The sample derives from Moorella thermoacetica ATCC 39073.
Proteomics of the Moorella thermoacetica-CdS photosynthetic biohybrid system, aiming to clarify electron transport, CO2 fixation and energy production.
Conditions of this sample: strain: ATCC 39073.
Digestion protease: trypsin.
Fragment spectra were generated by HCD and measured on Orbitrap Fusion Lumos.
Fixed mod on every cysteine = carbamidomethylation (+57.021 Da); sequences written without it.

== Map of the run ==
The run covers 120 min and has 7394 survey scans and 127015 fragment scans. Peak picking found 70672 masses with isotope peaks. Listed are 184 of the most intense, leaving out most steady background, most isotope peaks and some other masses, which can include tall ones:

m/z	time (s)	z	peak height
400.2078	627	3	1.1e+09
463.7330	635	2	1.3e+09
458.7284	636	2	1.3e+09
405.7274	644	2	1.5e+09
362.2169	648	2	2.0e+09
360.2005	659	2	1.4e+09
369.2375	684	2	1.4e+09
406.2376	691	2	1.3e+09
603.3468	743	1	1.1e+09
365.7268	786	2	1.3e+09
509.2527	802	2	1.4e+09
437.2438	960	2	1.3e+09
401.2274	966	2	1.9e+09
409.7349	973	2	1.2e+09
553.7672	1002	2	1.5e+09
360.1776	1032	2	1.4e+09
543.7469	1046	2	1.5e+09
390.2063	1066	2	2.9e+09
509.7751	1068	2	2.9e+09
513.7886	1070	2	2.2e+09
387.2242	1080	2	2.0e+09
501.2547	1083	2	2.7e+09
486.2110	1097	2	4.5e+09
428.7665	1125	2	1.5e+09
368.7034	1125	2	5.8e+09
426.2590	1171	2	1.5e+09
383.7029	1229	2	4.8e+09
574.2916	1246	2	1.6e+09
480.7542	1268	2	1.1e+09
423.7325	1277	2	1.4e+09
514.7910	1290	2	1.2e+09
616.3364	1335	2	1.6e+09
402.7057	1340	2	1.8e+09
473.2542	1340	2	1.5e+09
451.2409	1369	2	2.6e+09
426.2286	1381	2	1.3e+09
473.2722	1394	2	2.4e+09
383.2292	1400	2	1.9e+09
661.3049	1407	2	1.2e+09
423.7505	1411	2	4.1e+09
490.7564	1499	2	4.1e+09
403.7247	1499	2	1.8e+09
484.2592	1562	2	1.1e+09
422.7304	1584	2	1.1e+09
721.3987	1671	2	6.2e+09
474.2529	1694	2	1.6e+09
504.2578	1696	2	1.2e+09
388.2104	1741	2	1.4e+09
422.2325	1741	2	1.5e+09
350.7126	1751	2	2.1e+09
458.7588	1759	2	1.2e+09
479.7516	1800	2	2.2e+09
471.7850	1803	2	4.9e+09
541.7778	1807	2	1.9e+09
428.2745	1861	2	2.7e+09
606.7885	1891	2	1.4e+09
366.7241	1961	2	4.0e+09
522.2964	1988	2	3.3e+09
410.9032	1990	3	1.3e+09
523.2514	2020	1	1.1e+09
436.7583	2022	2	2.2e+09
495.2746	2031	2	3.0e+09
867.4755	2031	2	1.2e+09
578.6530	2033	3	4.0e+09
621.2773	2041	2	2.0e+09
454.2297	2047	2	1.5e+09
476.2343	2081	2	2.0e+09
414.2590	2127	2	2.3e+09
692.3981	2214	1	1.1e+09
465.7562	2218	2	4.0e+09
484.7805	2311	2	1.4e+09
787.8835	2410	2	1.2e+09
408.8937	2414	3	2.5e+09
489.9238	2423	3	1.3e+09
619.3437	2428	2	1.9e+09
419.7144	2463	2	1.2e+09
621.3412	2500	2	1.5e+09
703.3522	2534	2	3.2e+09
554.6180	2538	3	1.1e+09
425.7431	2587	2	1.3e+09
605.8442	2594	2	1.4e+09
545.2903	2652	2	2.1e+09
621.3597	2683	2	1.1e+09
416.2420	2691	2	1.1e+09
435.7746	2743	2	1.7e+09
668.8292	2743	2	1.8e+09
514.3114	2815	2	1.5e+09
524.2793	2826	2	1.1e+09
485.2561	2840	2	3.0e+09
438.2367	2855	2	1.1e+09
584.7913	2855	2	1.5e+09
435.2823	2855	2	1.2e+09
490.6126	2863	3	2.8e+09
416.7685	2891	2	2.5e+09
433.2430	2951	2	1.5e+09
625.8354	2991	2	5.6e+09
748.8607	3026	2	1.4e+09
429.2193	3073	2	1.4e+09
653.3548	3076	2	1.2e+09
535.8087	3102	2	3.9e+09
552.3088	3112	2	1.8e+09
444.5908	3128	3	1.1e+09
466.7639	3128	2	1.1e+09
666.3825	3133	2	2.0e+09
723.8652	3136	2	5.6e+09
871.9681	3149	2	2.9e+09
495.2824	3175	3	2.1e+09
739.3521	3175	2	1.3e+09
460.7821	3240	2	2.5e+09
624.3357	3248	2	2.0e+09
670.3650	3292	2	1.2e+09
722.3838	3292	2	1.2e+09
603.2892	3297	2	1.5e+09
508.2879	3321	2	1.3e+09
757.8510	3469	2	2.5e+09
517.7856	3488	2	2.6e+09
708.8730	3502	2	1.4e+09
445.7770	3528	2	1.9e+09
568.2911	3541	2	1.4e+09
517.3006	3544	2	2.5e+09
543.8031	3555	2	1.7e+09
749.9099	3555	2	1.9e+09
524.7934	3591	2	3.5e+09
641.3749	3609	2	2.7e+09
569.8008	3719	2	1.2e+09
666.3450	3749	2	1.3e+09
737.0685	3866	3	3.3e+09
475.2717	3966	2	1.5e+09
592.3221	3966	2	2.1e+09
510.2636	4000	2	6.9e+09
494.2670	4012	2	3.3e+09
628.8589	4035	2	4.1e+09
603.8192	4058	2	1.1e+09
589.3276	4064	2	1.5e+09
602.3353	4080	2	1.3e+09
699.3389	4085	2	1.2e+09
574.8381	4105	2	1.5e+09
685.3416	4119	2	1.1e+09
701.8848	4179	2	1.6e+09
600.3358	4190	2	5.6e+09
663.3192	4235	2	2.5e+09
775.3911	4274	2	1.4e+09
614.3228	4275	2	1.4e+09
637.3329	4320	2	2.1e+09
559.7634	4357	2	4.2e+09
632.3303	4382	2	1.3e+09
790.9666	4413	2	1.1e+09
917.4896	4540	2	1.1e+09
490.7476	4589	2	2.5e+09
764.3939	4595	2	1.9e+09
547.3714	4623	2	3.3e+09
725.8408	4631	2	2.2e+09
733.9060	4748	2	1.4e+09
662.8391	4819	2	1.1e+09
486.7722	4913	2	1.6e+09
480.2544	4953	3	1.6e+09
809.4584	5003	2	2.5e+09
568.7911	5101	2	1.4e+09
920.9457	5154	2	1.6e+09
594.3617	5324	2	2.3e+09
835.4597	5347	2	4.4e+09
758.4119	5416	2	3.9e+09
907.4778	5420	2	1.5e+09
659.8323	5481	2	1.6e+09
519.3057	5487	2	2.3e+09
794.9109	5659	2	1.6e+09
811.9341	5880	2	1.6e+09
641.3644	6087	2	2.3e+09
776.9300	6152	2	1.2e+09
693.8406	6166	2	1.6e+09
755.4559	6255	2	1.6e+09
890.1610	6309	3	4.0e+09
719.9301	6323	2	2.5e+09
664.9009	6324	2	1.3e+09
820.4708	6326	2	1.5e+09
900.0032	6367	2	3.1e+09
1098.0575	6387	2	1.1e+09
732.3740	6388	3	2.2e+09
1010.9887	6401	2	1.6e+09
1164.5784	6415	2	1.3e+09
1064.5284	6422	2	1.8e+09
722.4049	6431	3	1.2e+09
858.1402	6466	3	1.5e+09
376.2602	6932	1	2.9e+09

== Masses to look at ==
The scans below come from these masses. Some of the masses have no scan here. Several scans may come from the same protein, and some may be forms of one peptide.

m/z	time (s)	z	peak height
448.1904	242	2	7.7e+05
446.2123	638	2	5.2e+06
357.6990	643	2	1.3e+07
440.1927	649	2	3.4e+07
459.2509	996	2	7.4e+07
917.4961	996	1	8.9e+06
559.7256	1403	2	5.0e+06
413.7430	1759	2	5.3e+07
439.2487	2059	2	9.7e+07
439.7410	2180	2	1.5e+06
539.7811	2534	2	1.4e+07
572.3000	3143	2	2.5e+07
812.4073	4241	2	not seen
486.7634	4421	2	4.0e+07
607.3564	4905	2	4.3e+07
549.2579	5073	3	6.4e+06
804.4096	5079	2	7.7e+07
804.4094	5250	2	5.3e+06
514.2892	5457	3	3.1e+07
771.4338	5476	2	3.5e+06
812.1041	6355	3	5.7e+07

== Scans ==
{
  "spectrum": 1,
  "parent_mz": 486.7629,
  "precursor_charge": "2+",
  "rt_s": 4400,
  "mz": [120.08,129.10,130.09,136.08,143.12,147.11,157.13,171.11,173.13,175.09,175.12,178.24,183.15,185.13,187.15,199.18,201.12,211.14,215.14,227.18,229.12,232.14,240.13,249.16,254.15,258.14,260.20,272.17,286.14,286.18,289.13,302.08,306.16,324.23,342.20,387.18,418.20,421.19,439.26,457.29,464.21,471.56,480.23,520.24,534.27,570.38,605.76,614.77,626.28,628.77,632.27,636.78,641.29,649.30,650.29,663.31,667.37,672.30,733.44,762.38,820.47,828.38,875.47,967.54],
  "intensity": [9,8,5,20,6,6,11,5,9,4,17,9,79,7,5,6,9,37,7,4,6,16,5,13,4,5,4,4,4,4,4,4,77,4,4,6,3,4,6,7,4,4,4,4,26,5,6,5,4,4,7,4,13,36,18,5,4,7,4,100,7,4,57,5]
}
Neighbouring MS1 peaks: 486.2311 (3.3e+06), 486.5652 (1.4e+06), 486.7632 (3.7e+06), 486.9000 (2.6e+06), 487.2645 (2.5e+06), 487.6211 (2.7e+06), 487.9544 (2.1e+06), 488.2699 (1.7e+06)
Interpreted peaks: y1 (175.12), y2 (306.16), y3 (421.19), y4 (534.27), y5 (649.30), y6 (762.38), y7 (875.47), b2 (211.14), b3 (324.23), b4 (439.26), b6 (667.37), y2-17 (289.13), y5-17 (632.27), a2 (183.15), int(LL-28) (199.18), int(LD-28) (201.12), int(LL) (227.18), int(LD) (229.12), int(LLD) (342.20)
Sequence: PLLDLDMR
How sure: 0.99
Protein: Nicotinate-nucleotide--dimethylbenzimidazole phosphoribosyltransferase (cobT, Q2RHR6)

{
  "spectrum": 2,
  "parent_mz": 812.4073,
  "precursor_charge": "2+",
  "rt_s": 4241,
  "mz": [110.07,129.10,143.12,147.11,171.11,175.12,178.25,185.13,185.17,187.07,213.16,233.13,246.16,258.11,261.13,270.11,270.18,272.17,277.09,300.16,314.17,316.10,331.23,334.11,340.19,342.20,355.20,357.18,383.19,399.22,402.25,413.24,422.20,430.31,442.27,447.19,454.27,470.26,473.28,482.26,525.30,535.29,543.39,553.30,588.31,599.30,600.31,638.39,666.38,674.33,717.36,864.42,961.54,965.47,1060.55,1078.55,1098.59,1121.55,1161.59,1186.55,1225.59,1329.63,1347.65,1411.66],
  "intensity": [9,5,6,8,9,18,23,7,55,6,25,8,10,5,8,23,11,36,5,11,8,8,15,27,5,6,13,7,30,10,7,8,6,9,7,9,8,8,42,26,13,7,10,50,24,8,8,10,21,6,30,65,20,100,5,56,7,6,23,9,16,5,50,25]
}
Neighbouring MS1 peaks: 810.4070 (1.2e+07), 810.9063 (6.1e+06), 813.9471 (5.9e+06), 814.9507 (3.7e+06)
Interpreted peaks: y1 (175.12), y2 (246.16), y4 (402.25), y5 (473.28), y6 (588.31), y7 (717.36), y8 (864.42), y9 (965.47), y10 (1078.55), y11 (1225.59), y13 (1411.66), b2 (213.16), b3 (270.18), b4 (399.22), y10-18 (1060.55), y11-64 (1161.59), y13-64 (1347.65), b5-64 (482.26), a2 (185.17), int(IG-28) (143.12), int(IG) (171.11), int(GE) (187.07), int(M(+15.99)L-28) (233.13), int(M(+15.99)L) (261.13), int(EM(+15.99)) (277.09), int(IGE) (300.16), int(GEM(+15.99)-18) (316.10), int(GEM(+15.99)) (334.11), int(IGEM(+15.99)) (447.19)
Sequence: VIGEM(+15.99)LTFEDAGVAR
How sure: 0.99
Protein: Nicotinate-nucleotide--dimethylbenzimidazole phosphoribosyltransferase (cobT, Q2RHR6)

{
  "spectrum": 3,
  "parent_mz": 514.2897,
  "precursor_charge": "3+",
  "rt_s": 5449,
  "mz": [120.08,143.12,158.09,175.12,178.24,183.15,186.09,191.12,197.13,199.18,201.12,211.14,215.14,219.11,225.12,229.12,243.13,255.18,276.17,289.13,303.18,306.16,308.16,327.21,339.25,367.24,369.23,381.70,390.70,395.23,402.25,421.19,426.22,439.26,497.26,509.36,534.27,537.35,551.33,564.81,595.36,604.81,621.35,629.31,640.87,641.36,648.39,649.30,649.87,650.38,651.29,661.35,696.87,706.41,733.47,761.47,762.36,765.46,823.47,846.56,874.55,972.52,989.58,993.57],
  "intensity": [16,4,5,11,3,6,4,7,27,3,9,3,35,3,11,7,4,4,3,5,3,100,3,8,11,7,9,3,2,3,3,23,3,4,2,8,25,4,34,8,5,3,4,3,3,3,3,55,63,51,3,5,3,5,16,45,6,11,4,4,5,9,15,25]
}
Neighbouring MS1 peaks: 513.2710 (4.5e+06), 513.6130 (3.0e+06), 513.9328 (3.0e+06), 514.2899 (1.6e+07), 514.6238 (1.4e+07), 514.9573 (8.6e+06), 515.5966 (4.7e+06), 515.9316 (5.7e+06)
Against scan 1, the neutral mass is about 568.34 Da heavier. Shared peaks include that scan's y1, y2, y3, y4 and y5.
Interpreted peaks: y1 (175.12), y2 (306.16), y3 (421.19), y4 (534.27), y5 (649.30), y6^2+ (381.70), y8 (972.52), y9^2+ (564.81), y10^2+ (621.35), y11^2+ (649.87), y12^2+ (706.41), b2 (243.13), y1-17 (158.09), y2-17 (289.13), y11-18^2+ (640.87), b2-18 (225.12), b4-18 (395.23), b5-18 (551.33), b5-18^2+ (276.17), b7-18 (761.47), b8-18 (874.55), b9-18 (989.58), a2 (215.14), int(PL-28) (183.15), int(LD-28) (201.12), int(PL) (211.14), int(LD) (229.12), int(GLR) (327.21), int(PLLD) (439.26)
Sequence: ELGLRPLLDLDMR
How sure: 0.99
Protein: Nicotinate-nucleotide--dimethylbenzimidazole phosphoribosyltransferase (cobT, Q2RHR6)

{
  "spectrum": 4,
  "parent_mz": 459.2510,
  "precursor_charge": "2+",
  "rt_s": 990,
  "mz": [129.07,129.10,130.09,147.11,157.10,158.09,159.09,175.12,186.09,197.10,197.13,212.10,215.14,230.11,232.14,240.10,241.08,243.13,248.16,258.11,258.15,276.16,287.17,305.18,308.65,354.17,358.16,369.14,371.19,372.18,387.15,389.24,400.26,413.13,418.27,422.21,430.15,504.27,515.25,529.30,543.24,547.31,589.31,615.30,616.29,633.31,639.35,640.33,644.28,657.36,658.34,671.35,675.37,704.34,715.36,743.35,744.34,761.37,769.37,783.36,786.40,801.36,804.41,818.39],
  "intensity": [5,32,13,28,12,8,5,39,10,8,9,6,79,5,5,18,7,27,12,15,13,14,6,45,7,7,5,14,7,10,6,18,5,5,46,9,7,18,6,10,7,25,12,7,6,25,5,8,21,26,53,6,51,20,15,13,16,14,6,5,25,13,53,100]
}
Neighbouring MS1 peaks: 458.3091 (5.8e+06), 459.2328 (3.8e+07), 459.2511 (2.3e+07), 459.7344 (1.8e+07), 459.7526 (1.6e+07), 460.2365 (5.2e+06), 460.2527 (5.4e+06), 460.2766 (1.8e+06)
Interpreted peaks: y1 (147.11), y2 (248.16), y3 (305.18), y4 (418.27), y5 (547.31), y6 (675.37), y7 (804.41), b2 (243.13), b3 (371.19), y1-18 (129.10), y1-17 (130.09), y3-18 (287.17), y4-18 (400.26), y5-18 (529.30), y6-18 (657.36), y6-17 (658.34), y7-18 (786.40), b3-17 (354.17), a2 (215.14), int(EQ-28) (230.11), int(EQ-18) (240.10), int(EQ) (258.11), int(EQE-18) (369.14), int(EQE) (387.15)
Sequence: LEQELGTK
How sure: 0.99
Protein: NADH dehydrogenase subunit E (Moth_1719, Q2RHR8)
Probably mixed in: VGQEDLEK [z=2] - b2 (157.10), y2 (276.16), y3 (389.24), y4 (504.27), y5 (633.31), y6 (761.37), y7 (818.39)

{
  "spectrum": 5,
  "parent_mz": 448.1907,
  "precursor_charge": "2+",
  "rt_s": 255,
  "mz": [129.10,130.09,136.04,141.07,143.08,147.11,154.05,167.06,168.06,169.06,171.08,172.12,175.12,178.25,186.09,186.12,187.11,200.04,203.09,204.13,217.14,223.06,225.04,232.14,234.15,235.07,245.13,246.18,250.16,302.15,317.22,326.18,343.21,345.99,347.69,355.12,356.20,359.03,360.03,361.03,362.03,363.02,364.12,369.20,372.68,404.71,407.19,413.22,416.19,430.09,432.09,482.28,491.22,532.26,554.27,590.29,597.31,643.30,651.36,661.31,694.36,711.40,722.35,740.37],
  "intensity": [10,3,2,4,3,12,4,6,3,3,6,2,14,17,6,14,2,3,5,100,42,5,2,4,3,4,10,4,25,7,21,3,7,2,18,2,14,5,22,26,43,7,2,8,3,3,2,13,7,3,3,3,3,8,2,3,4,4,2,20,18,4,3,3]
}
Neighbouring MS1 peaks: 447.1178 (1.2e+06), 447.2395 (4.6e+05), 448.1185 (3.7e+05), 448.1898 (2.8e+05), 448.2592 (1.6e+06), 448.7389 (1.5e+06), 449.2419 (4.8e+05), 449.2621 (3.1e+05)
Interpreted peaks: y1 (175.12), y3 (369.20), y4 (532.26), y5 (661.31), b2 (235.07), b3 (364.12), y5-18 (643.30), b2-64 (171.08), prec-64^2+ (416.19)
Sequence: SM(+15.99)EYGHR
How sure: 0.90
Protein: Nicotinate-nucleotide--dimethylbenzimidazole phosphoribosyltransferase (cobT, Q2RHR6)

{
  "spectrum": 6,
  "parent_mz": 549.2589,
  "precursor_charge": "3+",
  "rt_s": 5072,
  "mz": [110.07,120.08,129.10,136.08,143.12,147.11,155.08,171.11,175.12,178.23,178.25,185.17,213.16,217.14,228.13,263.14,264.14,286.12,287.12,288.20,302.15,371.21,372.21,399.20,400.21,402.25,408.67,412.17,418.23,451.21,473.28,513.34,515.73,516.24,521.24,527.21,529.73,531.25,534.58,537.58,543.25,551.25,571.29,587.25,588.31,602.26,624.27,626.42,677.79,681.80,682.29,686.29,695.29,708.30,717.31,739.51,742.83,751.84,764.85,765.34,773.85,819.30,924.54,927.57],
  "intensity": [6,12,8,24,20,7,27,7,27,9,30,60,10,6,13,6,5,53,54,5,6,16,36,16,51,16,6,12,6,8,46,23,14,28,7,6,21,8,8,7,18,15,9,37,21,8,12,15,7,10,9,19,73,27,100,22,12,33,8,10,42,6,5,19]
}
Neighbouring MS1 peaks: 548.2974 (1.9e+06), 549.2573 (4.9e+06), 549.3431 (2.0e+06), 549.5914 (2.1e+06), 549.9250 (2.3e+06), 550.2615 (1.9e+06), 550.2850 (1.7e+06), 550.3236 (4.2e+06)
Against scan 2, this peptide measures about 21.95 Da heavier. The peaks in common include scan 2's b2, y1, y4, y5 and y6.
Interpreted peaks: y1 (175.12), y4 (402.25), y5 (473.28), y6 (588.31), y11^2+ (624.27), y13^2+ (717.31), y14^2+ (773.85), y14^3+ (516.24), b2 (213.16), y13-18^2+ (708.30), y14-18^2+ (764.85), y14-17^2+ (765.34), a2 (185.17), prec-18^3+ (543.25), int(AGV) (228.13), F immonium (120.08)
Sequence: VIGEMLTFEDAGVAR with a calcium ion in place of two protons (+37.947 Da) (unlocalised)
How sure: 0.90
Protein: Nicotinate-nucleotide--dimethylbenzimidazole phosphoribosyltransferase (cobT, Q2RHR6)

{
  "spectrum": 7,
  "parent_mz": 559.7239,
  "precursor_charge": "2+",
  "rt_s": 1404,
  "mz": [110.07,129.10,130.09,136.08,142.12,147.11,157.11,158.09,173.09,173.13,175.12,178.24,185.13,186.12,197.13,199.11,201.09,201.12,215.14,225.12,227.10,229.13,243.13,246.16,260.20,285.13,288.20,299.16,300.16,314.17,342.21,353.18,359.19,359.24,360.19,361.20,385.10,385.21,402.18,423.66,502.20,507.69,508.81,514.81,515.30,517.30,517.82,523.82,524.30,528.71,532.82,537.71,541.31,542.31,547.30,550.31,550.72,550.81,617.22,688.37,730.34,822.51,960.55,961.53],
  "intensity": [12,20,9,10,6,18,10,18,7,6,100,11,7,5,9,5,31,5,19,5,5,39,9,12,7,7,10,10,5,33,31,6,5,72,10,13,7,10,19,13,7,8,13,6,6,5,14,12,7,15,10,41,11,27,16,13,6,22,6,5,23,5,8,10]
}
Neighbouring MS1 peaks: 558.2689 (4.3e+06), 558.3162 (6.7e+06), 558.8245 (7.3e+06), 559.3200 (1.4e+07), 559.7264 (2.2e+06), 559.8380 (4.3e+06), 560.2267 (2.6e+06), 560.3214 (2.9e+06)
Interpreted peaks: none made
Sequence: no peptide assigned

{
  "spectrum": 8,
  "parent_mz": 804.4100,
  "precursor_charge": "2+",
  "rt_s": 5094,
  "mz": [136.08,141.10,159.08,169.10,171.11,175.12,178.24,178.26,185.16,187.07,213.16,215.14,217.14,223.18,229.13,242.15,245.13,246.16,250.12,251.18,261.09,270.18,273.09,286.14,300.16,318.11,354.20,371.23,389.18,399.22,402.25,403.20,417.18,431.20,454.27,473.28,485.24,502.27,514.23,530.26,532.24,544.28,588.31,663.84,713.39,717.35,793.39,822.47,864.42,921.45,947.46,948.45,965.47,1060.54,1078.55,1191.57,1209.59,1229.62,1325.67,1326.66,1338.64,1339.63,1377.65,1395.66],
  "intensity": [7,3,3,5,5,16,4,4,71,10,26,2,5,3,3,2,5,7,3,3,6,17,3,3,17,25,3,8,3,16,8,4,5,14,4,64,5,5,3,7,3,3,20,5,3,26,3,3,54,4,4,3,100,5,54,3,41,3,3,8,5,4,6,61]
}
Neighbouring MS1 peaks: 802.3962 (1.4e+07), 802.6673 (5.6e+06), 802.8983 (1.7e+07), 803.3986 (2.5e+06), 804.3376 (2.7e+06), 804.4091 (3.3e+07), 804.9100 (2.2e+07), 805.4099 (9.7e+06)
Relative to scan 2, this peptide measures about 15.99 Da lighter. The peaks in common include scan 2's y2, y4, y5, y6, y7, y8, y9 and y10. Moved by the same mass: scan 2's y11 to 1209.59, y13 to 1395.66.
Interpreted peaks: y1 (175.12), y2 (246.16), y4 (402.25), y5 (473.28), y6 (588.31), y7 (717.35), y8 (864.42), y9 (965.47), y10 (1078.55), y11 (1209.59), y12 (1338.64), y13 (1395.66), b2 (213.16), b3 (270.18), b4 (399.22), b5 (530.26), y2-17 (229.13), y9-18 (947.46), y9-17 (948.45), y10-18 (1060.54), y11-18 (1191.57), y13-18 (1377.65), a2 (185.16), a4 (371.23), a5 (502.27), int(GE-28) (159.08), int(IG) (171.11), int(GE) (187.07), int(LT) (215.14), int(ML-28) (217.14), int(ML) (245.13), int(EM) (261.09), int(IGE) (300.16), int(GEM) (318.11), int(IGEM) (431.20)
Sequence: VIGEMLTFEDAGVAR
How sure: 0.99
Protein: Nicotinate-nucleotide--dimethylbenzimidazole phosphoribosyltransferase (cobT, Q2RHR6)

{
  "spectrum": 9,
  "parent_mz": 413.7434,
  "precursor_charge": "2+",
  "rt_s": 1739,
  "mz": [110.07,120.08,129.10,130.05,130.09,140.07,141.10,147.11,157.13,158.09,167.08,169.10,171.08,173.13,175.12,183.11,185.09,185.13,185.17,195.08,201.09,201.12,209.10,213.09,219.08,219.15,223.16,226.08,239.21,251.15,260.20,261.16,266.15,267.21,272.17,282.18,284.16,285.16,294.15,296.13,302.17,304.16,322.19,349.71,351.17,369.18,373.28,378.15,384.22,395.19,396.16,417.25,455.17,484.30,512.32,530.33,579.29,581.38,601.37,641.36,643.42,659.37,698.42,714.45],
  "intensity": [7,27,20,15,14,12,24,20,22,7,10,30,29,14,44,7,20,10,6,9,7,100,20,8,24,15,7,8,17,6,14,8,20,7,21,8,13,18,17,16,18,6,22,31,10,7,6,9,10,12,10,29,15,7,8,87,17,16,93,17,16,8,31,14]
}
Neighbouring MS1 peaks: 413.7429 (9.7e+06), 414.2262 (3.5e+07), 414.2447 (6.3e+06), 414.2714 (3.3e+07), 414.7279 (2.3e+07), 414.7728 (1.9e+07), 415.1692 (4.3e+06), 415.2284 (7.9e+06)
Interpreted peaks: y1 (175.12), y2 (304.16), y3 (417.25), y4 (530.33), y5 (601.37), y6 (698.42), y6^2+ (349.71), y1-17 (158.09), y4-18 (512.32), int(PAI) (282.18)
Sequence: GAPAILER
How sure: 0.99
Protein: NADH dehydrogenase subunit E (Moth_1719, Q2RHR8)

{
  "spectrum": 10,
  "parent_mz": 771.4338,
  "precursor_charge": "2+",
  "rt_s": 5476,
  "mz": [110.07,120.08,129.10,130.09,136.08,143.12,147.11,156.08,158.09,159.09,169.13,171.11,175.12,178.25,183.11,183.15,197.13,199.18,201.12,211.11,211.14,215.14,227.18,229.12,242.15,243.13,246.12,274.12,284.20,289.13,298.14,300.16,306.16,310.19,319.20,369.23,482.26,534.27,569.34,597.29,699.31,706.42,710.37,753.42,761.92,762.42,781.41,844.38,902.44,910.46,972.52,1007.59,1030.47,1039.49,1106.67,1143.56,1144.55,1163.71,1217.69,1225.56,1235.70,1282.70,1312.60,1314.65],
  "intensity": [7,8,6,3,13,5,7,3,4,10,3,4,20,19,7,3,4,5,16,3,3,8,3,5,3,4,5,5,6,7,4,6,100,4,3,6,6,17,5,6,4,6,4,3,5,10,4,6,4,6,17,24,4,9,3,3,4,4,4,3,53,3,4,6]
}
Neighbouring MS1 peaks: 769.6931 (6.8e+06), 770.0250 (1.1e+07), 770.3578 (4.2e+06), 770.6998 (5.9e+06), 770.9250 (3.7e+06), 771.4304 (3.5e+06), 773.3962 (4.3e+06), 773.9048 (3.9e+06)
Interpreted peaks: y1 (175.12), y2 (306.16), y4 (534.27), y8 (972.52), y12^2+ (706.42), b2 (243.13), b3 (300.16), b5 (569.34), b9 (1007.59), b11 (1235.70), y1-17 (158.09), y2-17 (289.13), b11-18 (1217.69), a2 (215.14), prec-18^2+ (761.92), prec-17^2+ (762.42), int(LG-28) (143.12), int(LG) (171.11), int(PL-28) (183.15), int(LL-28) (199.18), int(LD-28) (201.12), int(PL) (211.14), int(LL) (227.18), int(LD) (229.12), int(LGL) (284.20)
Sequence: ELGLRPLLDLDMR selected as M+1
How sure: 0.99
Protein: Nicotinate-nucleotide--dimethylbenzimidazole phosphoribosyltransferase (cobT, Q2RHR6)

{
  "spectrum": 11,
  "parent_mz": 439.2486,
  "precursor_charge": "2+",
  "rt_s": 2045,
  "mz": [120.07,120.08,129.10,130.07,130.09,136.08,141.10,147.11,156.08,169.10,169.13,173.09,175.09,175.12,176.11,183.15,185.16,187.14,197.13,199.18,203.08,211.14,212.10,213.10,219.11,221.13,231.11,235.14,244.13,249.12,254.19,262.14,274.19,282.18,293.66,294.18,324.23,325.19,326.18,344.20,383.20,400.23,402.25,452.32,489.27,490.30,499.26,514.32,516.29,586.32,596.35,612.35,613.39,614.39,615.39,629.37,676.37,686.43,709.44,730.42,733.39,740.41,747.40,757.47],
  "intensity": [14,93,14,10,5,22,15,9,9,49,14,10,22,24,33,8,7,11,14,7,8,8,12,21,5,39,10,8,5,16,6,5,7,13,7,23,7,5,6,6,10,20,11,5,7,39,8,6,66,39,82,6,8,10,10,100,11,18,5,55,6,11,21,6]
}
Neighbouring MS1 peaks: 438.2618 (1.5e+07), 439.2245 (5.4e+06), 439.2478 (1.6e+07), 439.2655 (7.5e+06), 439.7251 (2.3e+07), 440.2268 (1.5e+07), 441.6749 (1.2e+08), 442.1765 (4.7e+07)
Interpreted peaks: y1 (175.12), y2 (274.19), y3 (402.25), y4 (516.29), y5 (629.37), y6 (730.42), b2 (249.12), y4-17 (499.26), b2-18 (231.11), b3-18 (344.20), a2 (221.13), F immonium (120.08)
Sequence: FTINQVR
How sure: 0.99
Protein: NADH dehydrogenase subunit E (Moth_1719, Q2RHR8)

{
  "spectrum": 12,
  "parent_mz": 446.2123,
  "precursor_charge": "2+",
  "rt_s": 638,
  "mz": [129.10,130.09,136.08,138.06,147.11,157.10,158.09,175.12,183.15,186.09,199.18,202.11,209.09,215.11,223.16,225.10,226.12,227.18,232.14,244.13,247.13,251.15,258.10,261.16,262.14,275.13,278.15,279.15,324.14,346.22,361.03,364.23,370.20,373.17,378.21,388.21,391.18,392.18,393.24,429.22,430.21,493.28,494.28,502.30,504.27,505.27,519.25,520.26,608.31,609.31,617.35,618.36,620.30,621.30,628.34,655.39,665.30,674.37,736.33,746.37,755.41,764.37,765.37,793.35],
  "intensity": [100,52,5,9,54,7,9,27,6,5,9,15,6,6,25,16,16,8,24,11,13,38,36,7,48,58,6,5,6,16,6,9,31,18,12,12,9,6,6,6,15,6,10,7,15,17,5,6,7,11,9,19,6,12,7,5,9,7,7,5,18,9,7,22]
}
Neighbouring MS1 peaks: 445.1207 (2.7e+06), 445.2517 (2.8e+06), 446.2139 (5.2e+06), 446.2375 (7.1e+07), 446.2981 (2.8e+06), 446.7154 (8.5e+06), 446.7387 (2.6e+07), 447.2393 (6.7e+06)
Interpreted peaks: y1 (175.12), y2 (232.14), y5 (519.25), y6 (620.30), b2 (157.10), b4 (373.17), y1-17 (158.09), y2-17 (215.11), a2 (129.10), a3 (244.13)
Sequence: VGDTTADGR
How sure: 0.99
Protein: NADH dehydrogenase subunit E (Moth_1719, Q2RHR8)

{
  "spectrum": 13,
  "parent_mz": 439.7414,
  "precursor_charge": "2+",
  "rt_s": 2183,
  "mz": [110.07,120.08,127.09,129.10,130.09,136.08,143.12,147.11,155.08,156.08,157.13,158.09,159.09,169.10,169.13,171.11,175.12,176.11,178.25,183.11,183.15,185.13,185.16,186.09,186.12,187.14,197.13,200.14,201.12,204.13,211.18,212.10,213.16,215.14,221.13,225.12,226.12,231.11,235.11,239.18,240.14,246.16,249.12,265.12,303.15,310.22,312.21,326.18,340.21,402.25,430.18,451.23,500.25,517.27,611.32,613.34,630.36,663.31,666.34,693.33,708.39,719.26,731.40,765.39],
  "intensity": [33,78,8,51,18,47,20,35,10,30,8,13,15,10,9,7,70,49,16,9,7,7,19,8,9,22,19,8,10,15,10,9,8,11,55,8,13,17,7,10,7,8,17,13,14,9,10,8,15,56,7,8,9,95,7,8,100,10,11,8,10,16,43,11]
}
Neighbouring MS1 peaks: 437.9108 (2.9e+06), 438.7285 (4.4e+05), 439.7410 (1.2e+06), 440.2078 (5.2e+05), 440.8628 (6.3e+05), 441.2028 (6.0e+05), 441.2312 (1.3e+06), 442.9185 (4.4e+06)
Compared with scan 11, this peptide measures about 0.99 Da heavier. Shared peaks include scan 11's b2, y1 and y3. Moved by the same mass: that scan's y4 to 517.27, y5 to 630.36, y6 to 731.40.
Interpreted peaks: y1 (175.12), y3 (402.25), y4 (517.27), y5 (630.36), y6 (731.40), b2 (249.12), y1-17 (158.09), y4-17 (500.25), b2-18 (231.11), a2 (221.13), int(TI-28) (187.14), int(TI-18) (197.13), int(TI) (215.14), F immonium (120.08)
Sequence: FTIN(+0.98)QVR
How sure: 0.95
Protein: NADH dehydrogenase subunit E (Moth_1719, Q2RHR8)

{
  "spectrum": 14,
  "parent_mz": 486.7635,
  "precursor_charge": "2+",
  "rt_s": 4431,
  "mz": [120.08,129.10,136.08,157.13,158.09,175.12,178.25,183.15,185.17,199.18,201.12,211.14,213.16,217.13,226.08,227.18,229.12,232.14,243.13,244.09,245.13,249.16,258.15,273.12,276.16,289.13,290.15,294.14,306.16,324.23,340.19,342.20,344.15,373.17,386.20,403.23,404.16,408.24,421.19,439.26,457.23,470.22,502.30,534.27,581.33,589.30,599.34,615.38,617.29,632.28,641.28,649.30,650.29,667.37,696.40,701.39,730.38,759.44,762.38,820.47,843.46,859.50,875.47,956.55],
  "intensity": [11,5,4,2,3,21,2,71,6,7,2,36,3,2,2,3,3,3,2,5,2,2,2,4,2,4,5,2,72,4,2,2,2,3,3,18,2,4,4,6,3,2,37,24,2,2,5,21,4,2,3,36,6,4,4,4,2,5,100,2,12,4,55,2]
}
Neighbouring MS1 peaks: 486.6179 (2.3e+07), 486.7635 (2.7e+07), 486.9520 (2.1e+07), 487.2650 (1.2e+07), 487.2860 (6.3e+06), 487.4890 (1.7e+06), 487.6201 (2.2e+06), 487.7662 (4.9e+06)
Same precursor as scan 1. Recurring here: scan 1's b6, y1, y2, y3, y4, y5, y6 and y7.
Interpreted peaks: y1 (175.12), y2 (306.16), y3 (421.19), y4 (534.27), y5 (649.30), y6 (762.38), y7 (875.47), b2 (211.14), b3 (324.23), b4 (439.26), b6 (667.37), y1-17 (158.09), y2-17 (289.13), y3-17 (404.16), y5-17 (632.28), a2 (183.15), int(LL-28) (199.18), int(LD-28) (201.12), int(LL) (227.18), int(LD) (229.12), int(LLD) (342.20), int(DLD) (344.15), int(LDLD) (457.23)
Sequence: PLLDLDMR
How sure: 0.99
Protein: Nicotinate-nucleotide--dimethylbenzimidazole phosphoribosyltransferase (cobT, Q2RHR6)

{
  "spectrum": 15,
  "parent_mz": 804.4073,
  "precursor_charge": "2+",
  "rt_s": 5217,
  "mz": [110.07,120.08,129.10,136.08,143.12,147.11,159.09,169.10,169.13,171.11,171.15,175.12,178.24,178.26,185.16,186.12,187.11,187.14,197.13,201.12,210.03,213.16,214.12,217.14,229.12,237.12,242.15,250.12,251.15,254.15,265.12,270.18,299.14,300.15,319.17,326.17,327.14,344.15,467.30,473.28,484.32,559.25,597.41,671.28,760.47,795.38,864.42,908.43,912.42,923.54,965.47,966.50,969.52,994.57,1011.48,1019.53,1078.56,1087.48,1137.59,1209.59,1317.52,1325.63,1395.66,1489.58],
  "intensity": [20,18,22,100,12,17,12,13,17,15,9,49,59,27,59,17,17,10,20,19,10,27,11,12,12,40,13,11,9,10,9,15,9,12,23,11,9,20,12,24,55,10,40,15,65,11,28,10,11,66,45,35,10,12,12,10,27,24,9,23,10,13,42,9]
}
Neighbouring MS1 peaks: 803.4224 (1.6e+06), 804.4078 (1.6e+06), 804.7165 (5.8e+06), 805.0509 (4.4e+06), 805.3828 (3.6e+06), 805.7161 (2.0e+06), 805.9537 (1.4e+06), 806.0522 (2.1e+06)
The same precursor as scan 8, but 2 min later. Recurring here: that scan's b3, y1, y5, y8, y9, y10, y11 and y13.
Interpreted peaks: y1 (175.12), y5 (473.28), y8 (864.42), y9 (965.47), y10 (1078.56), y11 (1209.59), y13 (1395.66), b2 (213.16), b3 (270.18), a2 (185.16), int(IGE) (300.15), F immonium (120.08)
Sequence: VIGEMLTFEDAGVAR
How sure: 0.99
Protein: Nicotinate-nucleotide--dimethylbenzimidazole phosphoribosyltransferase (cobT, Q2RHR6)

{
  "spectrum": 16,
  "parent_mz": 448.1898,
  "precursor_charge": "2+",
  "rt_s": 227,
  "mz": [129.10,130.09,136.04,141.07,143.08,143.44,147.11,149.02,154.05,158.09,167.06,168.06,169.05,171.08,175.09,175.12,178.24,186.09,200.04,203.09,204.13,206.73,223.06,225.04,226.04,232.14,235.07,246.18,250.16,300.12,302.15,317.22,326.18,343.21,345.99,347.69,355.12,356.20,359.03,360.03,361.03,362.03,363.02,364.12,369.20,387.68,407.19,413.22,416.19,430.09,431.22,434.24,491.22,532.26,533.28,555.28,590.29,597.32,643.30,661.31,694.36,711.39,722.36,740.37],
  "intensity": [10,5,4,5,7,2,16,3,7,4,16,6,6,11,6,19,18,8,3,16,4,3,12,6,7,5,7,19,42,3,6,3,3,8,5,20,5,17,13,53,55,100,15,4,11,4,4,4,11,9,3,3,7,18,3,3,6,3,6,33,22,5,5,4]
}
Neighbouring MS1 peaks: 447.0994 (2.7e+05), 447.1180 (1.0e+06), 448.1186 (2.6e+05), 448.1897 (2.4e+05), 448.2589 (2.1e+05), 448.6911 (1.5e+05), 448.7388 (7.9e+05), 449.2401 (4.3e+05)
Same precursor as scan 5 and at about the same time. Recurring here: scan 5's b2, b3, y1, y3, y4 and y5.
Interpreted peaks: y1 (175.12), y3 (369.20), y4 (532.26), y5 (661.31), b2 (235.07), b3 (364.12), y1-17 (158.09), y5-18 (643.30), b2-64 (171.08), b3-64 (300.12), prec-64^2+ (416.19)
Sequence: SM(+15.99)EYGHR
How sure: 0.90
Protein: Nicotinate-nucleotide--dimethylbenzimidazole phosphoribosyltransferase (cobT, Q2RHR6)

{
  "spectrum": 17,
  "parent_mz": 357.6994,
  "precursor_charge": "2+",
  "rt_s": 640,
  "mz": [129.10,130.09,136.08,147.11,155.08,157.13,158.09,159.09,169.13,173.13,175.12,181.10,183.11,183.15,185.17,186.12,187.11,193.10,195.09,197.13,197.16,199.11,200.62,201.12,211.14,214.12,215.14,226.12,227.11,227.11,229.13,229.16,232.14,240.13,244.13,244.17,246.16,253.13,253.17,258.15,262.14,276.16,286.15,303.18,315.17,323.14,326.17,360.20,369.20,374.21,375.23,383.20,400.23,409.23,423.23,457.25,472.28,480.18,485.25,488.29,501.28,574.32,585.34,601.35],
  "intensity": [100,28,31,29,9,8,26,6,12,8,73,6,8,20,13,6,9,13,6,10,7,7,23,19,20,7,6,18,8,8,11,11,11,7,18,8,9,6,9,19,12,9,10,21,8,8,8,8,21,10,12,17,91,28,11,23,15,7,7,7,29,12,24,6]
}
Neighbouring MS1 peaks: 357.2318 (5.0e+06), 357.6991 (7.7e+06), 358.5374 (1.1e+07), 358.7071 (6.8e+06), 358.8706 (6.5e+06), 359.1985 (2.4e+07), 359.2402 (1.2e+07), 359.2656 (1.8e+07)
Interpreted peaks: none made
Sequence: no reliable match

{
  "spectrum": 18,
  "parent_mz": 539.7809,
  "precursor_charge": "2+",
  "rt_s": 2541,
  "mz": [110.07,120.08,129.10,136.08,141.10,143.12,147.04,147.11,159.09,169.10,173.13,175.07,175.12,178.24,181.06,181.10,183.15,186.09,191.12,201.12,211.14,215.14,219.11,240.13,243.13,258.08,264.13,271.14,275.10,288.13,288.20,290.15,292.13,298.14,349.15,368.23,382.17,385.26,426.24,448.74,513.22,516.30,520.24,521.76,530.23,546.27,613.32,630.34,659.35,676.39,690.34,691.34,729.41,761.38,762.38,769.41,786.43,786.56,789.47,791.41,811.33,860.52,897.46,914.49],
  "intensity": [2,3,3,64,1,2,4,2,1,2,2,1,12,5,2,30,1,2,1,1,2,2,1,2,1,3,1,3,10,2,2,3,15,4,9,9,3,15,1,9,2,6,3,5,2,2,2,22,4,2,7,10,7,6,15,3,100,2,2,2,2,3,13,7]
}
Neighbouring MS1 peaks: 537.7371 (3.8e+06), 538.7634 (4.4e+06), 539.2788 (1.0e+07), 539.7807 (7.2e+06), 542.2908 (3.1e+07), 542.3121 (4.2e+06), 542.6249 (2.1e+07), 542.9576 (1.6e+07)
Interpreted peaks: none made
Sequence: no confident match
A peptide near this m/z would explain some peaks: YQGVNMPIR [z=2] - y1 (175.12), y2 (288.20), b2 (292.13), b3 (349.15), y3 (385.26), y4 (516.30), y5 (630.34), y6 (729.41), y7 (786.43), y8 (914.49)

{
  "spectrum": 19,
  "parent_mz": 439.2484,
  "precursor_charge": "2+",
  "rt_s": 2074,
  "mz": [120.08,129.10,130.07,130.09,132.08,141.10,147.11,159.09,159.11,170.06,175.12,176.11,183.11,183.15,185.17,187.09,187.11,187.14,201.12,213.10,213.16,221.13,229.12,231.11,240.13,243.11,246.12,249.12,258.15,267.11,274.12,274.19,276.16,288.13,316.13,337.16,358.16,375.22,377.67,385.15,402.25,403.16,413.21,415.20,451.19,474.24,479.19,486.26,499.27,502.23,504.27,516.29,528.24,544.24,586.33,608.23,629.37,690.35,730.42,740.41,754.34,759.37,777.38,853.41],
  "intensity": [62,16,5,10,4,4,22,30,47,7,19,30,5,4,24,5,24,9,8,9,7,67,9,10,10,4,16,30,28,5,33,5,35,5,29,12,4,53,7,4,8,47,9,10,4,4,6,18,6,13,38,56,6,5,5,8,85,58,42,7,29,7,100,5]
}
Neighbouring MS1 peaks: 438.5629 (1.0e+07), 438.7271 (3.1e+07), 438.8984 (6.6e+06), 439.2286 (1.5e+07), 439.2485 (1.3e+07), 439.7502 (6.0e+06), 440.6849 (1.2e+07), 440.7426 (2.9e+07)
The same precursor as scan 11 and at about the same time. The peaks in common include scan 11's b2, y1, y2, y3, y4, y5 and y6.
Interpreted peaks: y1 (175.12), y2 (274.19), y3 (402.25), y4 (516.29), y5 (629.37), y6 (730.42), b2 (249.12), b2-18 (231.11), a2 (221.13), F immonium (120.08)
Sequence: FTINQVR
How sure: 0.99
Protein: NADH dehydrogenase subunit E (Moth_1719, Q2RHR8)
Probably mixed in: VSWEVEK [z=2] - y1 (147.11), b2 (187.11), y2 (276.16), y3 (375.22), b4 (502.23), y4 (504.27), y5 (690.35), y6 (777.38)

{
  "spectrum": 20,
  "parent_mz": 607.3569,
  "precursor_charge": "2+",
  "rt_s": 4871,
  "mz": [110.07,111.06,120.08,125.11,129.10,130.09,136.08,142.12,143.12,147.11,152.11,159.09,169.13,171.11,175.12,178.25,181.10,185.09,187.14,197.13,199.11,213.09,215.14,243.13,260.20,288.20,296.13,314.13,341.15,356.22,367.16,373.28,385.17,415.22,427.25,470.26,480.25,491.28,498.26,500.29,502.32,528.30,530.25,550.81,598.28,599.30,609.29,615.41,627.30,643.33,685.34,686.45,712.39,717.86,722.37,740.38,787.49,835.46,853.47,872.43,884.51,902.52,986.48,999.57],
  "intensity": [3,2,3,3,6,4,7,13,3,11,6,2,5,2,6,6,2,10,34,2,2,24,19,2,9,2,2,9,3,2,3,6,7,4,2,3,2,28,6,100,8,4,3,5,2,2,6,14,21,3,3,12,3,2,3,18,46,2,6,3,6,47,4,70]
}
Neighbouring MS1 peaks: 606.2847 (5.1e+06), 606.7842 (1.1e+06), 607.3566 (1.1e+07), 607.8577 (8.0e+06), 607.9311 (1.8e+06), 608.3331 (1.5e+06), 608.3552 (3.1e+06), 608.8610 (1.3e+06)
Interpreted peaks: y1 (147.11), y2 (260.20), y3 (373.28), y4 (502.32), y5 (615.41), y6 (686.45), y7 (787.49), y8 (902.52), y9 (999.57), y9^2+ (500.29), y10^2+ (550.81), b2 (215.14), b6 (599.30), b7 (712.39), y1-18 (129.10), y1-17 (130.09), y8-18 (884.51), y9-18^2+ (491.28), b2-18 (197.13), a2 (187.14), int(TP-28) (171.11), int(TP-18) (181.10), int(PD-28) (185.09), int(TP) (199.11), int(PD) (213.09), int(LE) (243.13), int(TPD-18) (296.13), int(TPD) (314.13), int(LEI) (356.22), int(PDTA) (385.17), int(TALE) (415.22), int(PDTAL) (498.26), int(PDTALE) (627.30)
Sequence: LTPDTALEILK
How sure: 0.99
Protein: NADH dehydrogenase subunit E (Moth_1719, Q2RHR8)

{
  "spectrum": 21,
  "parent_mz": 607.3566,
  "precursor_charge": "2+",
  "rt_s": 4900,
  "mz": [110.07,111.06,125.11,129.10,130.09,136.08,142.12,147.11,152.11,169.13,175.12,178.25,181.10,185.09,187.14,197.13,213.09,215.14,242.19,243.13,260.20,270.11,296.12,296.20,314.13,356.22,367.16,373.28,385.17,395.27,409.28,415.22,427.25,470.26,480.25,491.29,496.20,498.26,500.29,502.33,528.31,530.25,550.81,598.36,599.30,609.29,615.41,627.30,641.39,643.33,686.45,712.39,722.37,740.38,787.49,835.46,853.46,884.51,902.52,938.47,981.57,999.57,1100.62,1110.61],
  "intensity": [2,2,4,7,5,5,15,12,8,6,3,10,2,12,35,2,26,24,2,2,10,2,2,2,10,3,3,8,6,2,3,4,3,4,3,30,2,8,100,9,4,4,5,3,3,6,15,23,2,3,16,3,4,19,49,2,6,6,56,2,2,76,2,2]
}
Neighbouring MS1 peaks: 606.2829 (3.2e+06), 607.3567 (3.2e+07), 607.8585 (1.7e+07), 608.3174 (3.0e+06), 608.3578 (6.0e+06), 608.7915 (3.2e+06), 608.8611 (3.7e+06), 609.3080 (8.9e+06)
The same precursor as scan 20 and at about the same time. Recurring here: that scan's y4, y5, y6, y7, y8, y9, y9^2+ and y10^2+.
Interpreted peaks: y1 (147.11), y2 (260.20), y3 (373.28), y4 (502.33), y5 (615.41), y6 (686.45), y7 (787.49), y8 (902.52), y9 (999.57), y9^2+ (500.29), y10 (1100.62), y10^2+ (550.81), b2 (215.14), b6 (599.30), b7 (712.39), y1-18 (129.10), y1-17 (130.09), y2-18 (242.19), y8-18 (884.51), y9-18 (981.57), y9-18^2+ (491.29), b2-18 (197.13), a2 (187.14), int(PD-28) (185.09), int(PD) (213.09), int(LE) (243.13), int(TPD-18) (296.12), int(TPD) (314.13), int(LEI) (356.22), int(PDTA) (385.17), int(TALE) (415.22), int(ALEI) (427.25), int(PDTAL) (498.26), int(PDTALE) (627.30)
Sequence: LTPDTALEILK
How sure: 0.99
Protein: NADH dehydrogenase subunit E (Moth_1719, Q2RHR8)

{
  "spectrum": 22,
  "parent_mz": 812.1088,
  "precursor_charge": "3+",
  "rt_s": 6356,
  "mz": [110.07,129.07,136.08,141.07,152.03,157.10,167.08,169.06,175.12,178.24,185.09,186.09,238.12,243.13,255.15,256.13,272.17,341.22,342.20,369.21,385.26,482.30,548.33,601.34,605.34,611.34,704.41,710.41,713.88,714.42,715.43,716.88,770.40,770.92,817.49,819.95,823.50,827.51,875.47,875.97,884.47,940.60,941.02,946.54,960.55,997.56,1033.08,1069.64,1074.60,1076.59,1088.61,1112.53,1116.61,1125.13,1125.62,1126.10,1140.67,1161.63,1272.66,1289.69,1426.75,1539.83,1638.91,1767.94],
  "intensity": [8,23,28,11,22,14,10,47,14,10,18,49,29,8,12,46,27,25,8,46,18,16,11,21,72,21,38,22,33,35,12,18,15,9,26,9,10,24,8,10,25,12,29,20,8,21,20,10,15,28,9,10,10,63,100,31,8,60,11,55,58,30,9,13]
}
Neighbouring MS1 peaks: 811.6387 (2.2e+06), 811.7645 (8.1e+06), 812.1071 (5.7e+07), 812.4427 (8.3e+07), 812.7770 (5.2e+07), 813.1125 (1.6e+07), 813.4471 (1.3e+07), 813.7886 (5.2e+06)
Interpreted peaks: y1 (175.12), y2 (272.17), y3 (385.26), y5 (605.34), y6 (704.41), y7 (817.49), y8 (946.54), y9 (1074.60), y10 (1161.63), y11 (1289.69), y12 (1426.75), y12^2+ (713.88), y13 (1539.83), y14 (1638.91), y14^2+ (819.95), y15 (1767.94), y15^2+ (884.47), y16^2+ (941.02), y17^2+ (997.56), y18^2+ (1033.08), y19^2+ (1076.59), y20^2+ (1125.13), b2 (186.09), y11-17 (1272.66), y15-18^2+ (875.47), y15-17^2+ (875.97), y20-17^2+ (1116.61), b2-17 (169.06), a3 (255.15), int(VG) (157.10), int(PS-18) (167.08), int(PS) (185.09), int(PSA-18) (238.12), int(IE) (243.13), int(PSA) (256.13), int(IEV) (342.20), int(PSAL) (369.21), int(PSALI) (482.30), int(PSALIE) (611.34), H immonium (110.07), Y immonium (136.08), y20^2+ M+1 (1125.62)
Sequence: GQPSALIEVLHQSQELVGYLPR
How sure: 0.99
Protein: NADH dehydrogenase subunit E (Moth_1719, Q2RHR8)
Probably mixed in: EVYHGAITATSYAEILLNQAIR [z=3] - y5 (601.34), y7 (827.51), y8 (940.60), y9 (1069.64)

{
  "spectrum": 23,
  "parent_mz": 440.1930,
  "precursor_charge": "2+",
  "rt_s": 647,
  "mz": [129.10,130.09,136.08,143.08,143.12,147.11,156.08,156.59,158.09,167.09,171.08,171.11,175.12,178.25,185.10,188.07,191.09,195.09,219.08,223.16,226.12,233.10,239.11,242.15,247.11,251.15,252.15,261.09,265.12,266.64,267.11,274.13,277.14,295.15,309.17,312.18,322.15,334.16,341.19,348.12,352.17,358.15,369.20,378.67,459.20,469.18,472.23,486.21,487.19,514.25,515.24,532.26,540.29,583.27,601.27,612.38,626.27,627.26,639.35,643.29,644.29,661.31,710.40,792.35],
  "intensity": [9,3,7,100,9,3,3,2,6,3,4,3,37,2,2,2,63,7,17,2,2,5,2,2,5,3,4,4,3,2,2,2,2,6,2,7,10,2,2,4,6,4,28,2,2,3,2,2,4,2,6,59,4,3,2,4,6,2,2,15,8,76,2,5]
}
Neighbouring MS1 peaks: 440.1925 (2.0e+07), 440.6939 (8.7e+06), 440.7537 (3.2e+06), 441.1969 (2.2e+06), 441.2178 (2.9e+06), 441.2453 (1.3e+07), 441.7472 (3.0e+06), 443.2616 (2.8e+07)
Compared with scan 16, this peptide measures about 15.99 Da lighter. The peaks in common include scan 16's y1, y3, y4 and y5. Shifted by that mass: scan 16's b2 to 219.08, b3 to 348.12.
Interpreted peaks: y1 (175.12), y2 (312.18), y3 (369.20), y4 (532.26), y4^2+ (266.64), y5 (661.31), y6 (792.35), b2 (219.08), b3 (348.12), y1-17 (158.09), y2-17 (295.15), y3-17 (352.17), y4-18 (514.25), y4-17 (515.24), y5-18 (643.29), y5-17 (644.29), y5-18^2+ (322.15), a2 (191.09), int(GH-28) (167.09), int(GH) (195.09), int(ME-28) (233.10), int(ME) (261.09), int(YGH) (358.15), int(EYGH) (487.19), Y immonium (136.08)
Sequence: SMEYGHR
How sure: 0.99
Protein: Nicotinate-nucleotide--dimethylbenzimidazole phosphoribosyltransferase (cobT, Q2RHR6)

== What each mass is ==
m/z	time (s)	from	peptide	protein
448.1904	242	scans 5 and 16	SM(+15.99)EYGHR	cobT
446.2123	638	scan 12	VGDTTADGR	NADH dehydrogenase subunit E (Q2RHR8)
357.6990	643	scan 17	not assigned	-
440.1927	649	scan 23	SMEYGHR	cobT
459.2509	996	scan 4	LEQELGTK	NADH dehydrogenase subunit E (Q2RHR8)
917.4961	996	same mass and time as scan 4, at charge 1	LEQELGTK	NADH dehydrogenase subunit E (Q2RHR8)
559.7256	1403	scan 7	not assigned	-
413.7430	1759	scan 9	GAPAILER	NADH dehydrogenase subunit E (Q2RHR8)
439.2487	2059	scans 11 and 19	FTINQVR	NADH dehydrogenase subunit E (Q2RHR8)
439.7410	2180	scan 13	FTIN(+0.98)QVR	NADH dehydrogenase subunit E (Q2RHR8)
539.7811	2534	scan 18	not assigned	-
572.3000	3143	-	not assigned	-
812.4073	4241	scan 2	VIGEM(+15.99)LTFEDAGVAR	cobT
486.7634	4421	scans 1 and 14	PLLDLDMR	cobT
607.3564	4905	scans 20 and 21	LTPDTALEILK	NADH dehydrogenase subunit E (Q2RHR8)
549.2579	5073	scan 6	VIGEMLTFEDAGVAR + a calcium ion in place of two protons (+37.947 Da) (site open)	cobT
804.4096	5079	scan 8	VIGEMLTFEDAGVAR	cobT
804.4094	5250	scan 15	VIGEMLTFEDAGVAR	cobT
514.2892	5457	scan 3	ELGLRPLLDLDMR	cobT
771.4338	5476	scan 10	ELGLRPLLDLDMR selected as M+1	cobT
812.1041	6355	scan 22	GQPSALIEVLHQSQELVGYLPR	NADH dehydrogenase subunit E (Q2RHR8)

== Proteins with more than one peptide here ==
- Scans 1, 2, 3, 5, 6, 8, 10, 14, 15, 16 and 23: 4 peptides of Nicotinate-nucleotide--dimethylbenzimidazole phosphoribosyltransferase (cobT, Q2RHR6). These scans cover residues 297-303, 308-320 and 340-354 of its 362 residues.
- Scans 4, 9, 11, 12, 13, 19, 20, 21 and 22: 6 peptides of NADH dehydrogenase subunit E (Moth_1719, Q2RHR8). These scans cover residues 22-43, 92-123 and 144-154 of its 157 residues.